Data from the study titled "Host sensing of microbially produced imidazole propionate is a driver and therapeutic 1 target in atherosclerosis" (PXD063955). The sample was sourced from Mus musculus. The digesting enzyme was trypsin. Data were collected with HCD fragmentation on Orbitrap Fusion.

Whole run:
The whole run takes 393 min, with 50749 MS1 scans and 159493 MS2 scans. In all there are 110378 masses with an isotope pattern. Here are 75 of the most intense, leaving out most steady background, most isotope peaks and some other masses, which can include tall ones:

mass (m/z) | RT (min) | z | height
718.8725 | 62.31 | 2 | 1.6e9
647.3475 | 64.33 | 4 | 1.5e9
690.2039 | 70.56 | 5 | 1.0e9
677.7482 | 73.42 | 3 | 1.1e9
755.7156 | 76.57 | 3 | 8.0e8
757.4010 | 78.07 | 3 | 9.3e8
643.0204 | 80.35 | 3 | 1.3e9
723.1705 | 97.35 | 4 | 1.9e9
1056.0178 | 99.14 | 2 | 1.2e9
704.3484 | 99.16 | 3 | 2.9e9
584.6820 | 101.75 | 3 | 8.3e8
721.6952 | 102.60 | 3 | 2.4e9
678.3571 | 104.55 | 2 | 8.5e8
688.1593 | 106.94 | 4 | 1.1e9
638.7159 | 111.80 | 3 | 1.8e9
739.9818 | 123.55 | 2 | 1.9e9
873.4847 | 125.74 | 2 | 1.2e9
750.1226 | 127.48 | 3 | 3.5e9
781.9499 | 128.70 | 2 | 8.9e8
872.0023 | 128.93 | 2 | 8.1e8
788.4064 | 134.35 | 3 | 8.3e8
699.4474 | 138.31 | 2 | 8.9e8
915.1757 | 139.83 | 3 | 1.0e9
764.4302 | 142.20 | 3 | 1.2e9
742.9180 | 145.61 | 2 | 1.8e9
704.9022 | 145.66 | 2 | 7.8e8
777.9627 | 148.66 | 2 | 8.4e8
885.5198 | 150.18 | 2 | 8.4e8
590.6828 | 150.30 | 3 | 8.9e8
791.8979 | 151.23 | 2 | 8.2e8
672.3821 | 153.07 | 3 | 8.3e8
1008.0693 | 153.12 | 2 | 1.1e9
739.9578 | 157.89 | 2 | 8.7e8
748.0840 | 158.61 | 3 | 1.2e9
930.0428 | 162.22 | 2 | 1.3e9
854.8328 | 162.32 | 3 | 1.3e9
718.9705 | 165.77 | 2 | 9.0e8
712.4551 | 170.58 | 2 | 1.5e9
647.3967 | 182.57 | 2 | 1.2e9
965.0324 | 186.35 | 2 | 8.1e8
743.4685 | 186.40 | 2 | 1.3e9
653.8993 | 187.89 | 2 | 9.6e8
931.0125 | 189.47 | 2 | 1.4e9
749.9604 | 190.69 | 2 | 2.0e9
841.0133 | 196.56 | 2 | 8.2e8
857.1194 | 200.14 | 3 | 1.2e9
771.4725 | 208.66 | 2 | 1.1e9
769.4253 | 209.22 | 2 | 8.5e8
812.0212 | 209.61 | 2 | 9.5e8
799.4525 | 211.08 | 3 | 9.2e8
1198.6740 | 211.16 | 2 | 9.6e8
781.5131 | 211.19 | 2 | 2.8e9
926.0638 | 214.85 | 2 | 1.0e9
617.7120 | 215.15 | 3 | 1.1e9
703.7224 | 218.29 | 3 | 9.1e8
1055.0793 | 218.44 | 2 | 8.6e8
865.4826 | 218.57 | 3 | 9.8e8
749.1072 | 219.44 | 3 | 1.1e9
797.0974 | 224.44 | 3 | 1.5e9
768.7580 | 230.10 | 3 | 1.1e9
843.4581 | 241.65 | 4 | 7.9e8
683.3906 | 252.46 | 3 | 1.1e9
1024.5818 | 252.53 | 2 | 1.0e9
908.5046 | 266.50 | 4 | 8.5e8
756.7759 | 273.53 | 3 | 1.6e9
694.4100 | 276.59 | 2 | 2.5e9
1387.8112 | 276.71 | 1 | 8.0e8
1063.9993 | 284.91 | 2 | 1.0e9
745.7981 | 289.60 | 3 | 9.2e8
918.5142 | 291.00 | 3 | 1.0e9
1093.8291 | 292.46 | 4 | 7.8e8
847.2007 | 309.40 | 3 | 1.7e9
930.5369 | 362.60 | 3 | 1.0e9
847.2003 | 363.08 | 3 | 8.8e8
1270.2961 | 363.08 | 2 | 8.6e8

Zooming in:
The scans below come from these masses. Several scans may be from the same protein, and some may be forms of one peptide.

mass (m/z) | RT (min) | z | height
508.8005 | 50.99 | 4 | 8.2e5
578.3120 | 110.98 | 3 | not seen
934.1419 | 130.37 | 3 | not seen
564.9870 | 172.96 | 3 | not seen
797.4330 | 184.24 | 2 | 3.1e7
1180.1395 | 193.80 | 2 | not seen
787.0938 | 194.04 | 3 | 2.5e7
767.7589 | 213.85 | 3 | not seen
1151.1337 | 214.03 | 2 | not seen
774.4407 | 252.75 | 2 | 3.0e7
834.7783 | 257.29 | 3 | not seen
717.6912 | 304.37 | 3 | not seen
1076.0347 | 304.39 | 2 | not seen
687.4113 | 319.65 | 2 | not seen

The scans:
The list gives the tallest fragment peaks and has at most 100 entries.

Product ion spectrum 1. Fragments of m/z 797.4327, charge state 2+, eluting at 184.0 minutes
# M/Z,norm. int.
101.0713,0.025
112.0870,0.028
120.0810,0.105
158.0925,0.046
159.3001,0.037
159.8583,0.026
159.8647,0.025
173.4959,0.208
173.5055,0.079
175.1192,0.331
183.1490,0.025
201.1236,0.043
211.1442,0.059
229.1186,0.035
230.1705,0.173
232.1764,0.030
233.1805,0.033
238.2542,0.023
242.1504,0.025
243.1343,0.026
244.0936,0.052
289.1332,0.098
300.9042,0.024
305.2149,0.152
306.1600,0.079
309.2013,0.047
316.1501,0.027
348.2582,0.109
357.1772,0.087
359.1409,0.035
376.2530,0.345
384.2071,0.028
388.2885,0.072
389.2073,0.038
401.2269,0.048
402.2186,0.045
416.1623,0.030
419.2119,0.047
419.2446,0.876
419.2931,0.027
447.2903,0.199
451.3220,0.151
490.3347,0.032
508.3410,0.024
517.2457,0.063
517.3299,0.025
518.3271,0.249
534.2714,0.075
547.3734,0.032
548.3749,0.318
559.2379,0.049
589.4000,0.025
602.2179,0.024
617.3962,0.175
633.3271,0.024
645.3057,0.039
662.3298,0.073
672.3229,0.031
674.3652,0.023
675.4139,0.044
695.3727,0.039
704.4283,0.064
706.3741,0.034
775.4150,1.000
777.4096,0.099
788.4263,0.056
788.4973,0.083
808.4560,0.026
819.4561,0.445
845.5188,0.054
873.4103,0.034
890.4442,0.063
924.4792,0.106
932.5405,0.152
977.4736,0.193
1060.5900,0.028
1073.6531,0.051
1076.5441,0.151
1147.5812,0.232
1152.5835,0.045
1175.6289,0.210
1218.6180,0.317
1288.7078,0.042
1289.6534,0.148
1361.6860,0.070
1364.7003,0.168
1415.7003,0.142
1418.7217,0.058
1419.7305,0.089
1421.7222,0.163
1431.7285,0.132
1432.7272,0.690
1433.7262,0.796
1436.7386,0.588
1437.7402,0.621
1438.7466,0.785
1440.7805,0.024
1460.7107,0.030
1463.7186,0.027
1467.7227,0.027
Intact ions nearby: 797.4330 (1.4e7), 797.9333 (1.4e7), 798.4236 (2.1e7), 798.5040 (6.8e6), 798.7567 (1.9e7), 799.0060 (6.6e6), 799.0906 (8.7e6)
Labelled peaks:
- imm. Q, 101.0713
- imm. R-NH3, 112.0870
- y1-NH3, 158.0925
- y1, 175.1192
- int(DI-CO), 201.1236
- int(DI), 229.1186
- int(IQ), 242.1504
- int(QD), 244.0936
- y2-NH3, 289.1332
- cleaved tag, 305.2149
- y2, 306.1600
- int(SDI), 316.1501
- a1, 348.2582
- int(DIQ), 357.1772
- b1, 376.2530
- y3-NH3, 402.2186
- y3, 419.2446
- a2, 419.2931
- b2, 447.2903
- a3, 490.3347
- y4-NH3, 517.2457
- b3, 518.3271
- y4, 534.2714
- a4, 589.4000
- b4, 617.3962
- y5-NH3, 645.3057
- y5, 662.3298
- b5, 704.4283
- y6, 775.4150
- precursor-H2O 2+, 788.4263
- b6, 819.4561
- y7-NH3, 873.4103
- y7, 890.4442
- b7, 932.5405
- y8, 977.4736
- b8, 1060.5900
- y9, 1076.5441
- y10, 1147.5812
- b9, 1175.6289
- y11, 1218.6180
- b10, 1288.7078
Proposed peptide: [TMTpro]-AAAVSDIQDLMR
Certainty: 99%
Also possible: -

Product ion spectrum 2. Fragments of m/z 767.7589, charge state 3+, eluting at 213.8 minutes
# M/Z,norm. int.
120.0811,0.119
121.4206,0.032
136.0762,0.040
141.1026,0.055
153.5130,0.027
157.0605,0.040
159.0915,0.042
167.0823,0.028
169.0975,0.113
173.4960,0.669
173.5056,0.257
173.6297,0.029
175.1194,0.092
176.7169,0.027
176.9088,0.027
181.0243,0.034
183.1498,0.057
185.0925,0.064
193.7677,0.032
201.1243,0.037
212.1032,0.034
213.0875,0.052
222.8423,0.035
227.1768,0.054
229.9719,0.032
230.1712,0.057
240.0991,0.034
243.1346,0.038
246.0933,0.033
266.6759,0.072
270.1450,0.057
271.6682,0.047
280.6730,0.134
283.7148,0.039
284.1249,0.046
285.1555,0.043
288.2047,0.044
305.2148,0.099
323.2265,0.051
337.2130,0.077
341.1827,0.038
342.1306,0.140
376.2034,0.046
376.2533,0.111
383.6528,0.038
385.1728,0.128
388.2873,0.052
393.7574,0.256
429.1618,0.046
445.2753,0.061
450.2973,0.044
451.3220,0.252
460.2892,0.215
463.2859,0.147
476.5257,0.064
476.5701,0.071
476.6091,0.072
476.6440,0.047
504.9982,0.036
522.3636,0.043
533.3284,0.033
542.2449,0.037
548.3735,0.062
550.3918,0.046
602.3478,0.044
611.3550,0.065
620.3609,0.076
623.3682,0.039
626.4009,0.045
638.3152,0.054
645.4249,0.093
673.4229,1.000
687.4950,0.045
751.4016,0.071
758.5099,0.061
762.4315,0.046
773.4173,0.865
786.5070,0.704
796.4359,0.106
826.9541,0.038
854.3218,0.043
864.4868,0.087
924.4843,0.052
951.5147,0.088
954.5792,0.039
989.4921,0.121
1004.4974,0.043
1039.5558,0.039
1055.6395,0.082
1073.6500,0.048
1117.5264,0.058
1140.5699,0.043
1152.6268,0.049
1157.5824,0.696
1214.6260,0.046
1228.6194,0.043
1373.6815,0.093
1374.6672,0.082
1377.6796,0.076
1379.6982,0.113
Labelled peaks:
- int(AP-CO), 141.1026
- int(SP-H2O), 167.0823
- int(AP), 169.0975
- y1, 175.1194
- int(SP), 185.0925
- int(LS), 201.1243
- int(DP), 213.0875
- int(LL), 227.1768
- int(PAT), 270.1450
- cleaved tag, 305.2148
- int(APAT), 341.1827
- b1, 376.2533
- int(PATD), 385.1728
- int(DPTD), 429.1618
- b2-H2O, 445.2753
- y4, 460.2892
- b2, 463.2859
- a4, 645.4249
- b4, 673.4229
- a5, 758.5099
- y7, 773.4173
- b5, 786.5070
- y9, 989.4921
- b8-H2O, 1055.6395
- b8, 1073.6500
- y11, 1157.5824
- y12, 1228.6194
Proposed peptide: [TMTpro]-ASPLLLSSAPATDPTDAITR
Certainty: 99%
Also possible: -

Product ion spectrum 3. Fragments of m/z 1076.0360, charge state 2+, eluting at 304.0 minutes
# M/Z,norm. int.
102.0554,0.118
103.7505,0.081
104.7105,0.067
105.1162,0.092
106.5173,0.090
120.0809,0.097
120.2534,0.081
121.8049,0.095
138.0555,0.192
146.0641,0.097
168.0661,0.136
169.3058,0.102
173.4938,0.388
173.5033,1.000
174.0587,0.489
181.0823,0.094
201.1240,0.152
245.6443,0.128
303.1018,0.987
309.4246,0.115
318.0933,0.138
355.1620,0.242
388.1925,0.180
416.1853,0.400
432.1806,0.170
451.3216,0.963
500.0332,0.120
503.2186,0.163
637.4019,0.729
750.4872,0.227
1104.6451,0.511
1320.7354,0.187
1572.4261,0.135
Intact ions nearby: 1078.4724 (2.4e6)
Labelled peaks:
- imm. E, 102.0554
- a1, 146.0641
- b1, 174.0587
- int(IS), 201.1240
- b2, 303.1018
- int(SDD), 318.0933
- int(PEQ), 355.1620
- a3, 388.1925
- b3, 416.1853
- y1, 451.3216
- b4, 503.2186
- y2, 637.4019
- y3, 750.4872
- y6, 1104.6451
Proposed peptide: [Acetyl]-MEISDDVTNPEQLWK[TMTpro]
Certainty: 99%
Also possible: -

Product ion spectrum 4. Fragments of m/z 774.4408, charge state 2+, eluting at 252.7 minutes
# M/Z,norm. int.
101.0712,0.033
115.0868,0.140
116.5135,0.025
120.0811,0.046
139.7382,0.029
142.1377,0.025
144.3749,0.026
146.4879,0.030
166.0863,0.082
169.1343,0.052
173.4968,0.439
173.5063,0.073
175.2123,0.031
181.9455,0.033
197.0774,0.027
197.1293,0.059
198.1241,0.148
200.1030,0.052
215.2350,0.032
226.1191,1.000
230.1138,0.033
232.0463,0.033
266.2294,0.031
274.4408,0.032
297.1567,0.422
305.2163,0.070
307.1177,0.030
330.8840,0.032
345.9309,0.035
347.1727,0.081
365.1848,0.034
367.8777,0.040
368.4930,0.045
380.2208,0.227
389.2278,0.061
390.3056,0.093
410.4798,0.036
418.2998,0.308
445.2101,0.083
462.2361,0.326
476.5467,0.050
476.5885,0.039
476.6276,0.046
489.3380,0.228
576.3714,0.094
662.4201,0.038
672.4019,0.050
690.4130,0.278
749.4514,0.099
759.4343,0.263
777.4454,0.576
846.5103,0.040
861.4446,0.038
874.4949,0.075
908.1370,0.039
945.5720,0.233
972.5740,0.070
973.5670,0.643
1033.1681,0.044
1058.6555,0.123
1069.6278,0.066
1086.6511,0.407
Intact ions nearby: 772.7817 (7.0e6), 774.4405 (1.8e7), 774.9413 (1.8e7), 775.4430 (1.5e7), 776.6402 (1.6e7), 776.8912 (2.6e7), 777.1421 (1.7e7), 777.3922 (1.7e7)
Labelled peaks:
- imm. Q, 101.0712
- imm. F, 120.0811
- y1, 166.0863
- int(PV-CO), 169.1343
- int(PV), 197.1293
- int(PQ-CO), 198.1241
- int(QA), 200.1030
- int(PQ), 226.1191
- int(PQA), 297.1567
- cleaved tag, 305.2163
- y3-H2O, 347.1727
- y3, 365.1848
- a1, 390.3056
- b1, 418.2998
- y4-NH3, 445.2101
- y4, 462.2361
- b2, 489.3380
- b3, 576.3714
- a4, 662.4201
- b4-H2O, 672.4019
- b4, 690.4130
- a5, 749.4514
- b5-H2O, 759.4343
- b5, 777.4454
- b6, 874.4949
- a7, 945.5720
- b7, 973.5670
- a8, 1058.6555
- b8-NH3, 1069.6278
- b8, 1086.6511
Proposed peptide: [TMTpro]-LASNSPVLPQAF
Certainty: 99%
Also possible: -

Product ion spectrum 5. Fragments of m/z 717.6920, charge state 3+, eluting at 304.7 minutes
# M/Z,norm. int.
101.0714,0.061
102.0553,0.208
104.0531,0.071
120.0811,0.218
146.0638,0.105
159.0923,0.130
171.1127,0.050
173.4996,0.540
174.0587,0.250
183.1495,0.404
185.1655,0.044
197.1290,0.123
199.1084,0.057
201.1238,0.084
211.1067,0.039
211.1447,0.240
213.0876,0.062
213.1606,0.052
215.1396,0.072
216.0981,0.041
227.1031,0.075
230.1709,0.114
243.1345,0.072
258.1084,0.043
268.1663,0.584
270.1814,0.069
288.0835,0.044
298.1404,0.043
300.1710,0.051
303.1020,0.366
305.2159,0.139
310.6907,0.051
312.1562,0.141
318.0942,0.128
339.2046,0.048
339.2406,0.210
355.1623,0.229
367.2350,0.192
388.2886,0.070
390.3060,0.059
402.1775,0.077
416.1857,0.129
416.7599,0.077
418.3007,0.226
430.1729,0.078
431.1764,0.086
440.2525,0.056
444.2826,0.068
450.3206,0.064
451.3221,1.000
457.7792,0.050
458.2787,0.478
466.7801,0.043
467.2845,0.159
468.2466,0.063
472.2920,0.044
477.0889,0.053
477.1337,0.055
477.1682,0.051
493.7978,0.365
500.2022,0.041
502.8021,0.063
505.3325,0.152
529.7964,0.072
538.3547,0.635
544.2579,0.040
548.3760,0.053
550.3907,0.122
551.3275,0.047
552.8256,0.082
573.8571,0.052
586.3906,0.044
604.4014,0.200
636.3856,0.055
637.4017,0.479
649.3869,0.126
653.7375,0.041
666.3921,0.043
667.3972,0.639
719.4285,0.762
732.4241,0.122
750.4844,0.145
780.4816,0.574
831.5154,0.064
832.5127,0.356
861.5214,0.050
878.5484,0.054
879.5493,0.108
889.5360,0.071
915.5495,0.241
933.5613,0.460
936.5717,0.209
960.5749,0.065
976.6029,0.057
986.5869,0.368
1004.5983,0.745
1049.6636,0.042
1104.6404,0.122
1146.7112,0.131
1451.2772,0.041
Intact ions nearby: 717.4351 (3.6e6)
Same neutral mass as scan 3, at another charge. Shared peaks include that scan's b1, b2, b3, y1, y2, y3 and y6.
Labelled peaks:
- imm. Q, 101.0714
- imm. E, 102.0553
- imm. M, 104.0531
- a1, 146.0638
- imm. W, 159.0923
- b1, 174.0587
- b2, 303.1020
- cleaved tag, 305.2159
- y2-NH3 2+, 310.6907
- y3-NH3 2+, 367.2350
- b3, 416.1857
- y1, 451.3221
- y6 2+, 552.8256
- y2, 637.4017
- y3, 750.4844
- y4-NH3, 861.5214
- y4, 878.5484
- y6, 1104.6404
Proposed peptide: [Acetyl]-MEISDDVTNPEQLWK[TMTpro]
Certainty: 99%
Also possible: -

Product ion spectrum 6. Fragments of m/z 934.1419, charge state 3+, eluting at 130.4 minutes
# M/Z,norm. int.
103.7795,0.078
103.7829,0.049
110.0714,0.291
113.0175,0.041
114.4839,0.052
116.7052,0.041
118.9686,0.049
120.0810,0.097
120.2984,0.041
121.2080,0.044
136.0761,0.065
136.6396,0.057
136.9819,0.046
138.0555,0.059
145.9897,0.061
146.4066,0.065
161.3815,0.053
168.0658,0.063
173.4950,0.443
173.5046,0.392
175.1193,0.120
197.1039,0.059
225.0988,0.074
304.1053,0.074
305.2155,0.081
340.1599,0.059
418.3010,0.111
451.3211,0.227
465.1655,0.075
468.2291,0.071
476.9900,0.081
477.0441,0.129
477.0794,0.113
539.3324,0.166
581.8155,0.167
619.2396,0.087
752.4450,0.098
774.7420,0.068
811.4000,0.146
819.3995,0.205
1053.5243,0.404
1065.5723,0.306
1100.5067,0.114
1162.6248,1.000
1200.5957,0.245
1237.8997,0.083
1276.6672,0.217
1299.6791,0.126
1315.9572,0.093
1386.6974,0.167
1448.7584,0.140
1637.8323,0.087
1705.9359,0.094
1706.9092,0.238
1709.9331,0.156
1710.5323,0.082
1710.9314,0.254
Labelled peaks:
- imm. H, 110.0714
- imm. F, 120.0810
- y1, 175.1193
- int(SH-CO), 197.1039
- int(SH), 225.0988
- cleaved tag, 305.2155
- y5, 539.3324
- y12 2+, 581.8155
- y8, 752.4450
- b6, 811.4000
- b13 2+, 819.3995
- b8, 1053.5243
- y11, 1065.5723
- y12, 1162.6248
- b9, 1200.5957
- y13, 1276.6672
- b11, 1386.6974
Proposed peptide: [TMTpro]-GSMSSGLEFVSHNPPSEAAAPPVAR at M+1
Certainty: 90%
Also possible: -

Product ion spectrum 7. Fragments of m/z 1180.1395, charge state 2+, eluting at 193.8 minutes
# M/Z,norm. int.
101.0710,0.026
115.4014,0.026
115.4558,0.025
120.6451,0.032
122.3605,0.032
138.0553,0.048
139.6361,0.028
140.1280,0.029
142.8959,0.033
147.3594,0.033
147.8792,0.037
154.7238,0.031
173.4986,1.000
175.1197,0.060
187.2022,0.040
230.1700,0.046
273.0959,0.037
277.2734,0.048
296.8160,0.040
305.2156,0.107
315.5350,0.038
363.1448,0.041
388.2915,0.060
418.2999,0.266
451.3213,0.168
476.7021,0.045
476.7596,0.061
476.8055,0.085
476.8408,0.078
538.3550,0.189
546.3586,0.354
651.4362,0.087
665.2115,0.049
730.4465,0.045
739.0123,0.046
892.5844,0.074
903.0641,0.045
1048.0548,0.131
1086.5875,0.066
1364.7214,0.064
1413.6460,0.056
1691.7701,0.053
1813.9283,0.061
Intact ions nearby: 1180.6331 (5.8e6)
Labelled peaks:
- imm. Q, 101.0710
- cleaved tag, 305.2156
- b1, 418.2999
- y1, 451.3213
- y2, 538.3550
- b2, 546.3586
- y3, 651.4362
- b4, 730.4465
- y5, 892.5844
- y14, 1813.9283
Proposed peptide: [TMTpro]-LQPSSTSESMDQLLSK[TMTpro]
Certainty: 90%
Also possible: -

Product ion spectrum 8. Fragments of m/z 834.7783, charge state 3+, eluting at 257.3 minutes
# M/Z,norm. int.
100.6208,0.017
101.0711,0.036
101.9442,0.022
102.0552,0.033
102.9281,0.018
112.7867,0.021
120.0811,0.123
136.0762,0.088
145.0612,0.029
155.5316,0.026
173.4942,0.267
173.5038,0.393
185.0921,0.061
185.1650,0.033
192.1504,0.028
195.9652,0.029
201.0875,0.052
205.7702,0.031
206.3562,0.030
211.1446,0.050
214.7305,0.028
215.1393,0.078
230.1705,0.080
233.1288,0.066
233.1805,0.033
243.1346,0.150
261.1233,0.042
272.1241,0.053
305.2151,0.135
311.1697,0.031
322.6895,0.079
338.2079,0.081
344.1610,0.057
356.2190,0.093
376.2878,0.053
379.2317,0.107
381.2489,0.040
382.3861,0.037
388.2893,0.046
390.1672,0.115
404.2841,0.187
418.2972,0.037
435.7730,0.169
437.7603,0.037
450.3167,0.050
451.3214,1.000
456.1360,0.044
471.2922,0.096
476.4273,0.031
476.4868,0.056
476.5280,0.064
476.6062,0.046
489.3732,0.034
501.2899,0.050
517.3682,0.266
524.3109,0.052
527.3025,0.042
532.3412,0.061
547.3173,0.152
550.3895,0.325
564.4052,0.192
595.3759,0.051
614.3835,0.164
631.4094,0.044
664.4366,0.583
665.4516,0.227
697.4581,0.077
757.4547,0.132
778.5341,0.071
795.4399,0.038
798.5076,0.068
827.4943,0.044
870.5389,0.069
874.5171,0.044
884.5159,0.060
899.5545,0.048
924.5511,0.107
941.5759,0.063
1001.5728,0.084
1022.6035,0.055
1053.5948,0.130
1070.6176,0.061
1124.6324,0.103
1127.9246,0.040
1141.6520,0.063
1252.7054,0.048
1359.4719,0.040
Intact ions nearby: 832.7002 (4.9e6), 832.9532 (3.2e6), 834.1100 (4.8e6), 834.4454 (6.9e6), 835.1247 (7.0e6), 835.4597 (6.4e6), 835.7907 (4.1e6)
Labelled peaks: no assignments
Proposed peptide: no reliable match
Part of the spectrum fits: [TMTpro]-QNPLLAEAYSNLGNVYK[TMTpro], 3+, precursor 834.80. Ions: y1 451.3214, b2 547.3173, y2 614.3835, b4 757.4547, y4 827.4943, b5 870.5389, y5 884.5159, b6 941.5759, b7 1070.6176, b8 1141.6520

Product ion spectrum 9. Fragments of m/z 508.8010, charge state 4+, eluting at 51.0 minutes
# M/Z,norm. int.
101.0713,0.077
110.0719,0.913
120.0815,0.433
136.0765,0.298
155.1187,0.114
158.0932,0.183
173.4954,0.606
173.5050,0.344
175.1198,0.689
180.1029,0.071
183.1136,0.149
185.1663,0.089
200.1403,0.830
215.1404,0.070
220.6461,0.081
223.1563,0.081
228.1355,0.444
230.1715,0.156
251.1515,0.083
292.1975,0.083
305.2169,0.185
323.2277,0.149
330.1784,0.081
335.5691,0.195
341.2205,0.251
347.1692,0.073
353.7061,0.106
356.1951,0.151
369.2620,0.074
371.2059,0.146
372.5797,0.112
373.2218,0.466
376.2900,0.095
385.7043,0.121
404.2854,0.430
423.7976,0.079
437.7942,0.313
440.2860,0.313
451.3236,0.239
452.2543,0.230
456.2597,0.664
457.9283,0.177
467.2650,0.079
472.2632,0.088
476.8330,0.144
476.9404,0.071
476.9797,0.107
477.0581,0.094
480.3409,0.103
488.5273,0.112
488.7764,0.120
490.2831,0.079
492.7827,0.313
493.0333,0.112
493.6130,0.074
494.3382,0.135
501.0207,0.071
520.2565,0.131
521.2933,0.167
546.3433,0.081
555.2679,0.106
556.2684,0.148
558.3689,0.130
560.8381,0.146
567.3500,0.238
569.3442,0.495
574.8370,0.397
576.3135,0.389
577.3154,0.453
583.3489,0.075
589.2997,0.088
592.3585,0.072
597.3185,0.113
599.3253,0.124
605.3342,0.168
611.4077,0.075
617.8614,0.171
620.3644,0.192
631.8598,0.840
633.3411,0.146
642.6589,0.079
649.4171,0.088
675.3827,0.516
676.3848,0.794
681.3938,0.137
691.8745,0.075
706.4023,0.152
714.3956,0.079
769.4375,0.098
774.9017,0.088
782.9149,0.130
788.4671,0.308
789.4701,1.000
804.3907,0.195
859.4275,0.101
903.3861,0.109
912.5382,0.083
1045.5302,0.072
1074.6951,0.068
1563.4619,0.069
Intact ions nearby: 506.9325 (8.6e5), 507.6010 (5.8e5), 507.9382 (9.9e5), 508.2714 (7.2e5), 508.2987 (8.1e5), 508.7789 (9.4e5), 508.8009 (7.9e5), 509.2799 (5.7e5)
Labelled peaks:
- imm. Q, 101.0713
- imm. H, 110.0719
- y1-NH3, 158.0932
- y1, 175.1198
- b2 3+, 292.1975
- cleaved tag, 305.2169
- y3, 347.1692
- b1 2+, 369.2620
- b4 3+, 372.5797
- b2 2+, 437.7942
- b3 2+, 494.3382
- b4 2+, 558.3689
- y5, 589.2997
- b6-H2O 2+, 649.4171
- y7, 804.3907
- y9, 1045.5302
Proposed peptide: [TMTpro]-K[TMTpro]HLQISQEIGDR
Certainty: 90%
Also possible: -

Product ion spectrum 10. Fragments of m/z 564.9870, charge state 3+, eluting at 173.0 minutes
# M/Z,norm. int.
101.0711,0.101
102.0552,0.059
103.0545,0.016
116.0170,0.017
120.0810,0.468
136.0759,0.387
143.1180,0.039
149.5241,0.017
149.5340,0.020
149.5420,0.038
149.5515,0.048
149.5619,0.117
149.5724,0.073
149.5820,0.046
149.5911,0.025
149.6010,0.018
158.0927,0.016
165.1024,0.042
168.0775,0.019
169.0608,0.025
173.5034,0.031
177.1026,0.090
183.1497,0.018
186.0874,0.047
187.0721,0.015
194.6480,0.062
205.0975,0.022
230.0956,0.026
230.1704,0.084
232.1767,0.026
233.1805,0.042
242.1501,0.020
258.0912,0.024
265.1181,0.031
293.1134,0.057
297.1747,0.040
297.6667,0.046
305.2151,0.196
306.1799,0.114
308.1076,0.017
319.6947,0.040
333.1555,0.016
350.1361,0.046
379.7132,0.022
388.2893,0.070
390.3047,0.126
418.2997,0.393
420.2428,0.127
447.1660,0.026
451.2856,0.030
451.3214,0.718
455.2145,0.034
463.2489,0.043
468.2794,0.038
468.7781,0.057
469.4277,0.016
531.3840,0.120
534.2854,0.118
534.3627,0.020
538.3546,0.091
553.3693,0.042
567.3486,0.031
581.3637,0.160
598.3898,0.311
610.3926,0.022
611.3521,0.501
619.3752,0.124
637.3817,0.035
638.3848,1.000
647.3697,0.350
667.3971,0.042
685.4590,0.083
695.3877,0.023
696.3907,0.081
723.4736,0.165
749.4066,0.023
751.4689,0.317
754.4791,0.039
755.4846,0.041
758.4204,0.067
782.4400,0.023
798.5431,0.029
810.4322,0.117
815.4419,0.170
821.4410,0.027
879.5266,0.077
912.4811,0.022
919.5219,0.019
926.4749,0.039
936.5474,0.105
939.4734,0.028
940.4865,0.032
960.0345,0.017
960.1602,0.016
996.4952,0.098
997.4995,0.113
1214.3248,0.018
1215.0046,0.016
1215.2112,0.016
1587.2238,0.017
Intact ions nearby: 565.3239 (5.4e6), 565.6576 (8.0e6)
Labelled peaks:
- imm. E, 102.0552
- imm. F, 120.0810
- imm. Y, 136.0759
- cleaved tag, 305.2151
- int(YEG), 350.1361
- b1, 420.2428
- y1, 451.3214
- b3, 534.2854
- y2-NH3, 581.3637
- y2, 598.3898
- a4, 619.3752
- b4, 647.3697
- y4, 754.4791
- a5, 782.4400
- b5, 810.4322
- b6, 939.4734
- b7, 996.4952
- b7 iso1, 997.4995
Proposed peptide: [TMTpro]-N[Deamidated]GGIYEGVFK[TMTpro]
Certainty: 99%
Also possible: -

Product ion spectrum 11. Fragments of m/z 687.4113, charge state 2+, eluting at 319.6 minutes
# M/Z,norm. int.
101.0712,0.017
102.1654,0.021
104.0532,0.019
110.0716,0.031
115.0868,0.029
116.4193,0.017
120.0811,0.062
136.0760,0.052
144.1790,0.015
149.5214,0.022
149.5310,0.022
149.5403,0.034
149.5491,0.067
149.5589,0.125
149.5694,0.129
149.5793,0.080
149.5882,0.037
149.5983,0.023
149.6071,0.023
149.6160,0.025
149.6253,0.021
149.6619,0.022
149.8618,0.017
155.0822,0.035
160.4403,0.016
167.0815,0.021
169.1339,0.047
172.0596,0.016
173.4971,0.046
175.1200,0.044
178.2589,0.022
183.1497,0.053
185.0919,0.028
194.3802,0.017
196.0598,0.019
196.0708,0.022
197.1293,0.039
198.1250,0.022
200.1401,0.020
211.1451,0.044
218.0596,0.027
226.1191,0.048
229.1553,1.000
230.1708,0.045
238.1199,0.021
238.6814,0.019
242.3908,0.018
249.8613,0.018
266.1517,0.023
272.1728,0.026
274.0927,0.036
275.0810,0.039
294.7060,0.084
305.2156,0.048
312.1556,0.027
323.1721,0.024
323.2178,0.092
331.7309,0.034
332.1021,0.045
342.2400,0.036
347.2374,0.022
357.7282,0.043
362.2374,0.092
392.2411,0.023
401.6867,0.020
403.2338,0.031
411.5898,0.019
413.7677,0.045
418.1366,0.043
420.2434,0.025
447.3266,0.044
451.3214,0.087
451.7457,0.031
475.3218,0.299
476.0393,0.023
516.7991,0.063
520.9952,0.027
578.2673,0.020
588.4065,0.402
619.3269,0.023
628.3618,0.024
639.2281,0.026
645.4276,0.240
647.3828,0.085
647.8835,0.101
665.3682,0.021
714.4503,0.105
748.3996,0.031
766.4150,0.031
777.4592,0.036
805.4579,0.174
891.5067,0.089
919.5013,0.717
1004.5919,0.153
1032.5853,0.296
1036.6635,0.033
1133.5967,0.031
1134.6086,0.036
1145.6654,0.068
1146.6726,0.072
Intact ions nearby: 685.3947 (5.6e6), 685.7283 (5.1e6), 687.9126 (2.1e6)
Labelled peaks:
- y2-H2O, 211.1451
- int(GC[Carbamidomethyl]), 218.0596
- y2, 229.1553
- int(C[Carbamidomethyl]N), 275.0810
- cleaved tag, 305.2156
- int(GC[Carbamidomethyl]N), 332.1021
- y3, 342.2400
- b1, 362.2374
- a2, 447.3266
- b2, 475.3218
- b3, 588.4065
- b4, 645.4276
- a5, 777.4592
- b5, 805.4579
- a6, 891.5067
- b6, 919.5013
- a7, 1004.5919
- b7, 1032.5853
- b8, 1145.6654
- b8 iso1, 1146.6726
Proposed peptide: [TMTpro]-GLLGC[Carbamidomethyl]NIIPL
Certainty: 99%
Also possible: -

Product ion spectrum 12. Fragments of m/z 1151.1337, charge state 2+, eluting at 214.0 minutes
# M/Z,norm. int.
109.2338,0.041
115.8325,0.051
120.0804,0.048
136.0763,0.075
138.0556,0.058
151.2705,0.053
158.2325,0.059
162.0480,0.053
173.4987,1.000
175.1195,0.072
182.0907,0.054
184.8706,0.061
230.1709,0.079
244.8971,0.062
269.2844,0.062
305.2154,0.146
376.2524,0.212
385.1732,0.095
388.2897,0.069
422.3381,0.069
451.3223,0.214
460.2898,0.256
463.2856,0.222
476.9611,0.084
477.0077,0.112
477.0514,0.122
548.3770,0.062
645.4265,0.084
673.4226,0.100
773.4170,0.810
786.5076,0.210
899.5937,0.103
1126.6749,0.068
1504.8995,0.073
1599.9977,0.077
Same neutral mass as scan 2, in a different charge state and at about the same time. Shared peaks include scan 2's b1, b2, b4, b5, y1, y4 and y7.
Labelled peaks:
- y1, 175.1195
- cleaved tag, 305.2154
- b1, 376.2524
- int(PATD), 385.1732
- y4, 460.2898
- b2, 463.2856
- a4, 645.4265
- b4, 673.4226
- y7, 773.4170
- b5, 786.5076
- b6, 899.5937
- b9-H2O, 1126.6749
Proposed peptide: [TMTpro]-ASPLLLSSAPATDPTDAITR
Certainty: 90%
Also possible: -

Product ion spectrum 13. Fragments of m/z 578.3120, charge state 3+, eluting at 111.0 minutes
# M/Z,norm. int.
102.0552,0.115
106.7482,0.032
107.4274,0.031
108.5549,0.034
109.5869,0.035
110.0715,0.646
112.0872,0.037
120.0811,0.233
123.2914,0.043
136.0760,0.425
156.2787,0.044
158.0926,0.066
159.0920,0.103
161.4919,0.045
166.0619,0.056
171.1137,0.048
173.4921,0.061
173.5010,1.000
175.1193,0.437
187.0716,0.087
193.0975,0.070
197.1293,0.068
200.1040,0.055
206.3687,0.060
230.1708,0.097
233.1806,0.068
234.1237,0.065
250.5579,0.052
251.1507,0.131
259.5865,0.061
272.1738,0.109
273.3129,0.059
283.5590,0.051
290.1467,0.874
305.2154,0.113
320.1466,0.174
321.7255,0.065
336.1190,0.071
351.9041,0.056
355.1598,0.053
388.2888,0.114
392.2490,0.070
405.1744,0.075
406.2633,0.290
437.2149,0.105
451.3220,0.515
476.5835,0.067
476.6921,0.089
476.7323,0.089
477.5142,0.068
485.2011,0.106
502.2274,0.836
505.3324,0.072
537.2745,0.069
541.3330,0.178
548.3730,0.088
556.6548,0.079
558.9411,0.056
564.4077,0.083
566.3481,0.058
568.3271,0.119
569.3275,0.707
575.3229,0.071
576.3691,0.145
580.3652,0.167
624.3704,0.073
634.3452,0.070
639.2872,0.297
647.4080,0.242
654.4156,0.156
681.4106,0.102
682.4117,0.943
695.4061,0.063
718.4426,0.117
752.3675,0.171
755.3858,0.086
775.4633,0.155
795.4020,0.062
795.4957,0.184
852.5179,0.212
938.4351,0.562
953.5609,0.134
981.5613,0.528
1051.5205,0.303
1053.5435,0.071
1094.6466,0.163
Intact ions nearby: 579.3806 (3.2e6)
Labelled peaks:
- imm. E, 102.0552
- imm. H, 110.0715
- imm. R-NH3, 112.0872
- imm. Y, 136.0760
- y1-NH3, 158.0926
- int(IG), 171.1137
- y1, 175.1193
- int(GE), 187.0716
- int(LH), 251.1507
- y2, 290.1467
- cleaved tag, 305.2154
- y5 2+, 320.1466
- y3, 405.1744
- b1, 406.2633
- int(GELH), 437.2149
- y4-NH3, 485.2011
- y4, 502.2274
- a2, 541.3330
- b2, 569.3275
- y5, 639.2872
- a3, 654.4156
- b3, 682.4117
- y6, 752.3675
- b4, 795.4957
- b5, 852.5179
- y8, 938.4351
- a6, 953.5609
- b6, 981.5613
- y9, 1051.5205
- b7, 1094.6466
Proposed peptide: [TMTpro]-TYIIGELHPDDR
Certainty: 99%
Also possible: -

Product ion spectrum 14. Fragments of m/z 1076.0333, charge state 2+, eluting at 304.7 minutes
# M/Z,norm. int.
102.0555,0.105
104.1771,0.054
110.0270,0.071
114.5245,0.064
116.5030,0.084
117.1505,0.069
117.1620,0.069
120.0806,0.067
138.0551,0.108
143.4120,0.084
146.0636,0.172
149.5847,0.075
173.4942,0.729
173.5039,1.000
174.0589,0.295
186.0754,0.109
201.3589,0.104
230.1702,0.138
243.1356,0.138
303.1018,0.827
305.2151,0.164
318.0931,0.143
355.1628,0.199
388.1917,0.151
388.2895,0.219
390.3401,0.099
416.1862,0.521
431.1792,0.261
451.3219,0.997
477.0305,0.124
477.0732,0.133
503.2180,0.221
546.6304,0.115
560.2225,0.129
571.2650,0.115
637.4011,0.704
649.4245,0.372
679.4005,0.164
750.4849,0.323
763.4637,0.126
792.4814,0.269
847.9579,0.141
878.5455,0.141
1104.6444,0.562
The same neutral mass as scan 5, at another charge and at about the same time. Shared peaks include scan 5's b1, b2, b3, y1, y2, y3, y4 and y6.
Labelled peaks:
- imm. E, 102.0555
- a1, 146.0636
- b1, 174.0589
- int(EI), 243.1356
- b2, 303.1018
- cleaved tag, 305.2151
- int(SDD), 318.0931
- int(PEQ), 355.1628
- a3, 388.1917
- b3, 416.1862
- int(ISDD), 431.1792
- y1, 451.3219
- b4, 503.2180
- y2, 637.4011
- y3, 750.4849
- y4, 878.5455
- y6, 1104.6444
Proposed peptide: [Acetyl]-MEISDDVTNPEQLWK[TMTpro]
Certainty: 99%
Also possible: -

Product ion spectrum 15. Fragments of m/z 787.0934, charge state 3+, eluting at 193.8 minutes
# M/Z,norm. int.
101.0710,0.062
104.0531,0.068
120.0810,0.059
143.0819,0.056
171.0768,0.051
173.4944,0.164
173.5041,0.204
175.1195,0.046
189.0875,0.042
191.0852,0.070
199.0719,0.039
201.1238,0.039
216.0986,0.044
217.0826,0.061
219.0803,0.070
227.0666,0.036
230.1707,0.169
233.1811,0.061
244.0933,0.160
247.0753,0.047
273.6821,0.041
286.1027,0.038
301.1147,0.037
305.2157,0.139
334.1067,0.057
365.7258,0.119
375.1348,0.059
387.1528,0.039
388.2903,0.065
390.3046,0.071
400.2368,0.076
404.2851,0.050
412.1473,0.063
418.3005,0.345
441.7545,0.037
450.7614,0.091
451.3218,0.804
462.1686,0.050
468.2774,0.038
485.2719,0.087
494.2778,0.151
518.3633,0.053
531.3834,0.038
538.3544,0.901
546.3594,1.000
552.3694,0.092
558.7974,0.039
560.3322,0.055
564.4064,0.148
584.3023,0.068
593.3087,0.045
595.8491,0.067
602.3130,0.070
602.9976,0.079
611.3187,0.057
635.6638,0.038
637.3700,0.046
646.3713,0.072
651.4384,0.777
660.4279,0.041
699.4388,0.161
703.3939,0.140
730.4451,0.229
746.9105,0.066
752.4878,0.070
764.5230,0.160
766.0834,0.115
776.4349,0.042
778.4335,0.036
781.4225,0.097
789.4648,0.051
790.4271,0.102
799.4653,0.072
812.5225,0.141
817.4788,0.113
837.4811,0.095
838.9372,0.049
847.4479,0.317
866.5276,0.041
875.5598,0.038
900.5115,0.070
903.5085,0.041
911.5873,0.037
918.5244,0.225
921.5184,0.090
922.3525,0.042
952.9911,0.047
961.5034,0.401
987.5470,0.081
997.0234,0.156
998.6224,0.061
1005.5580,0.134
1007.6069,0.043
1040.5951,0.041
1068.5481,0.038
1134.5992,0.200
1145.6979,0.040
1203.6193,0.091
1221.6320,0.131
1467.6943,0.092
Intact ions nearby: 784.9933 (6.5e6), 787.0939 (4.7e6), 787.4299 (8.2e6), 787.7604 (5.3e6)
The same neutral mass as scan 7, at another charge and at about the same time. Shared peaks include that scan's b1, b2, b4, y1, y2 and y3.
Labelled peaks:
- imm. Q, 101.0710
- imm. M, 104.0531
- int(ST-H2O), 171.0768
- int(ST), 189.0875
- int(SM-CO), 191.0852
- int(SE-H2O), 199.0719
- int(LS), 201.1238
- int(DQ-CO), 216.0986
- int(SE), 217.0826
- int(SM), 219.0803
- int(DQ), 244.0933
- int(MD), 247.0753
- cleaved tag, 305.2157
- int(SMD), 334.1067
- int(MDQ), 375.1348
- a1, 390.3046
- b1, 418.3005
- y1, 451.3218
- int(SMDQ), 462.1686
- a2, 518.3633
- y2, 538.3544
- b2, 546.3594
- y3, 651.4384
- b4, 730.4451
- y4, 764.5230
- precursor-NH3 3+, 781.4225
- b5-H2O, 799.4653
- b5, 817.4788
- y5-NH3, 875.5598
- b6-H2O, 900.5115
- b6, 918.5244
- b7-H2O, 987.5470
- b7, 1005.5580
- y6, 1007.6069
- b8, 1134.5992
- b9-H2O, 1203.6193
- b9, 1221.6320
- b11, 1467.6943
Proposed peptide: [TMTpro]-LQPSSTSESMDQLLSK[TMTpro]
Certainty: 99%
Also possible: -

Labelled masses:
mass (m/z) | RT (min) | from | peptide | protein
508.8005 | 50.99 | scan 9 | [TMTpro]-K[TMTpro]HLQISQEIGDR | Gpsm1
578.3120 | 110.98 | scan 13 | [TMTpro]-TYIIGELHPDDR | Cyb5a
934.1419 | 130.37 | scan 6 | [TMTpro]-GSMSSGLEFVSHNPPSEAAAPPVAR at M+1 | Atxn2
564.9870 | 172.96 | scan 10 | [TMTpro]-N[Deamidated]GGIYEGVFK[TMTpro] | Atxn2
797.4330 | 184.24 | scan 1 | [TMTpro]-AAAVSDIQDLMR | Psmd9
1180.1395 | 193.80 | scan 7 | [TMTpro]-LQPSSTSESMDQLLSK[TMTpro] | Atxn2
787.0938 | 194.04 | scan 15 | [TMTpro]-LQPSSTSESMDQLLSK[TMTpro] | Atxn2
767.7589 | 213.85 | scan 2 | [TMTpro]-ASPLLLSSAPATDPTDAITR | Lrch3
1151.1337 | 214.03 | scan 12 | [TMTpro]-ASPLLLSSAPATDPTDAITR | Lrch3
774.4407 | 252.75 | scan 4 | [TMTpro]-LASNSPVLPQAF | Psmd9
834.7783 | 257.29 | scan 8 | not assigned | -
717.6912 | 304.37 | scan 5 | [Acetyl]-MEISDDVTNPEQLWK[TMTpro] | Steap1
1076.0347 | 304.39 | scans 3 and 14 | [Acetyl]-MEISDDVTNPEQLWK[TMTpro] | Steap1
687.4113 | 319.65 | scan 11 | [TMTpro]-GLLGC[Carbamidomethyl]NIIPL | Psmd9

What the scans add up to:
- Scans 1, 4 and 11: 3 peptides of 26S proteasome non-ATPase regulatory subunit 9 (Psmd9, Q9CR00). These scans cover residues 17-28, 124-135 and 211-220 of its 222 residues.
- Scans 6, 7, 10 and 15: 3 peptides of Ataxin-2 (Atxn2, O70305). These scans cover residues 256-265, 610-634 and 775-790 of its 1285 residues.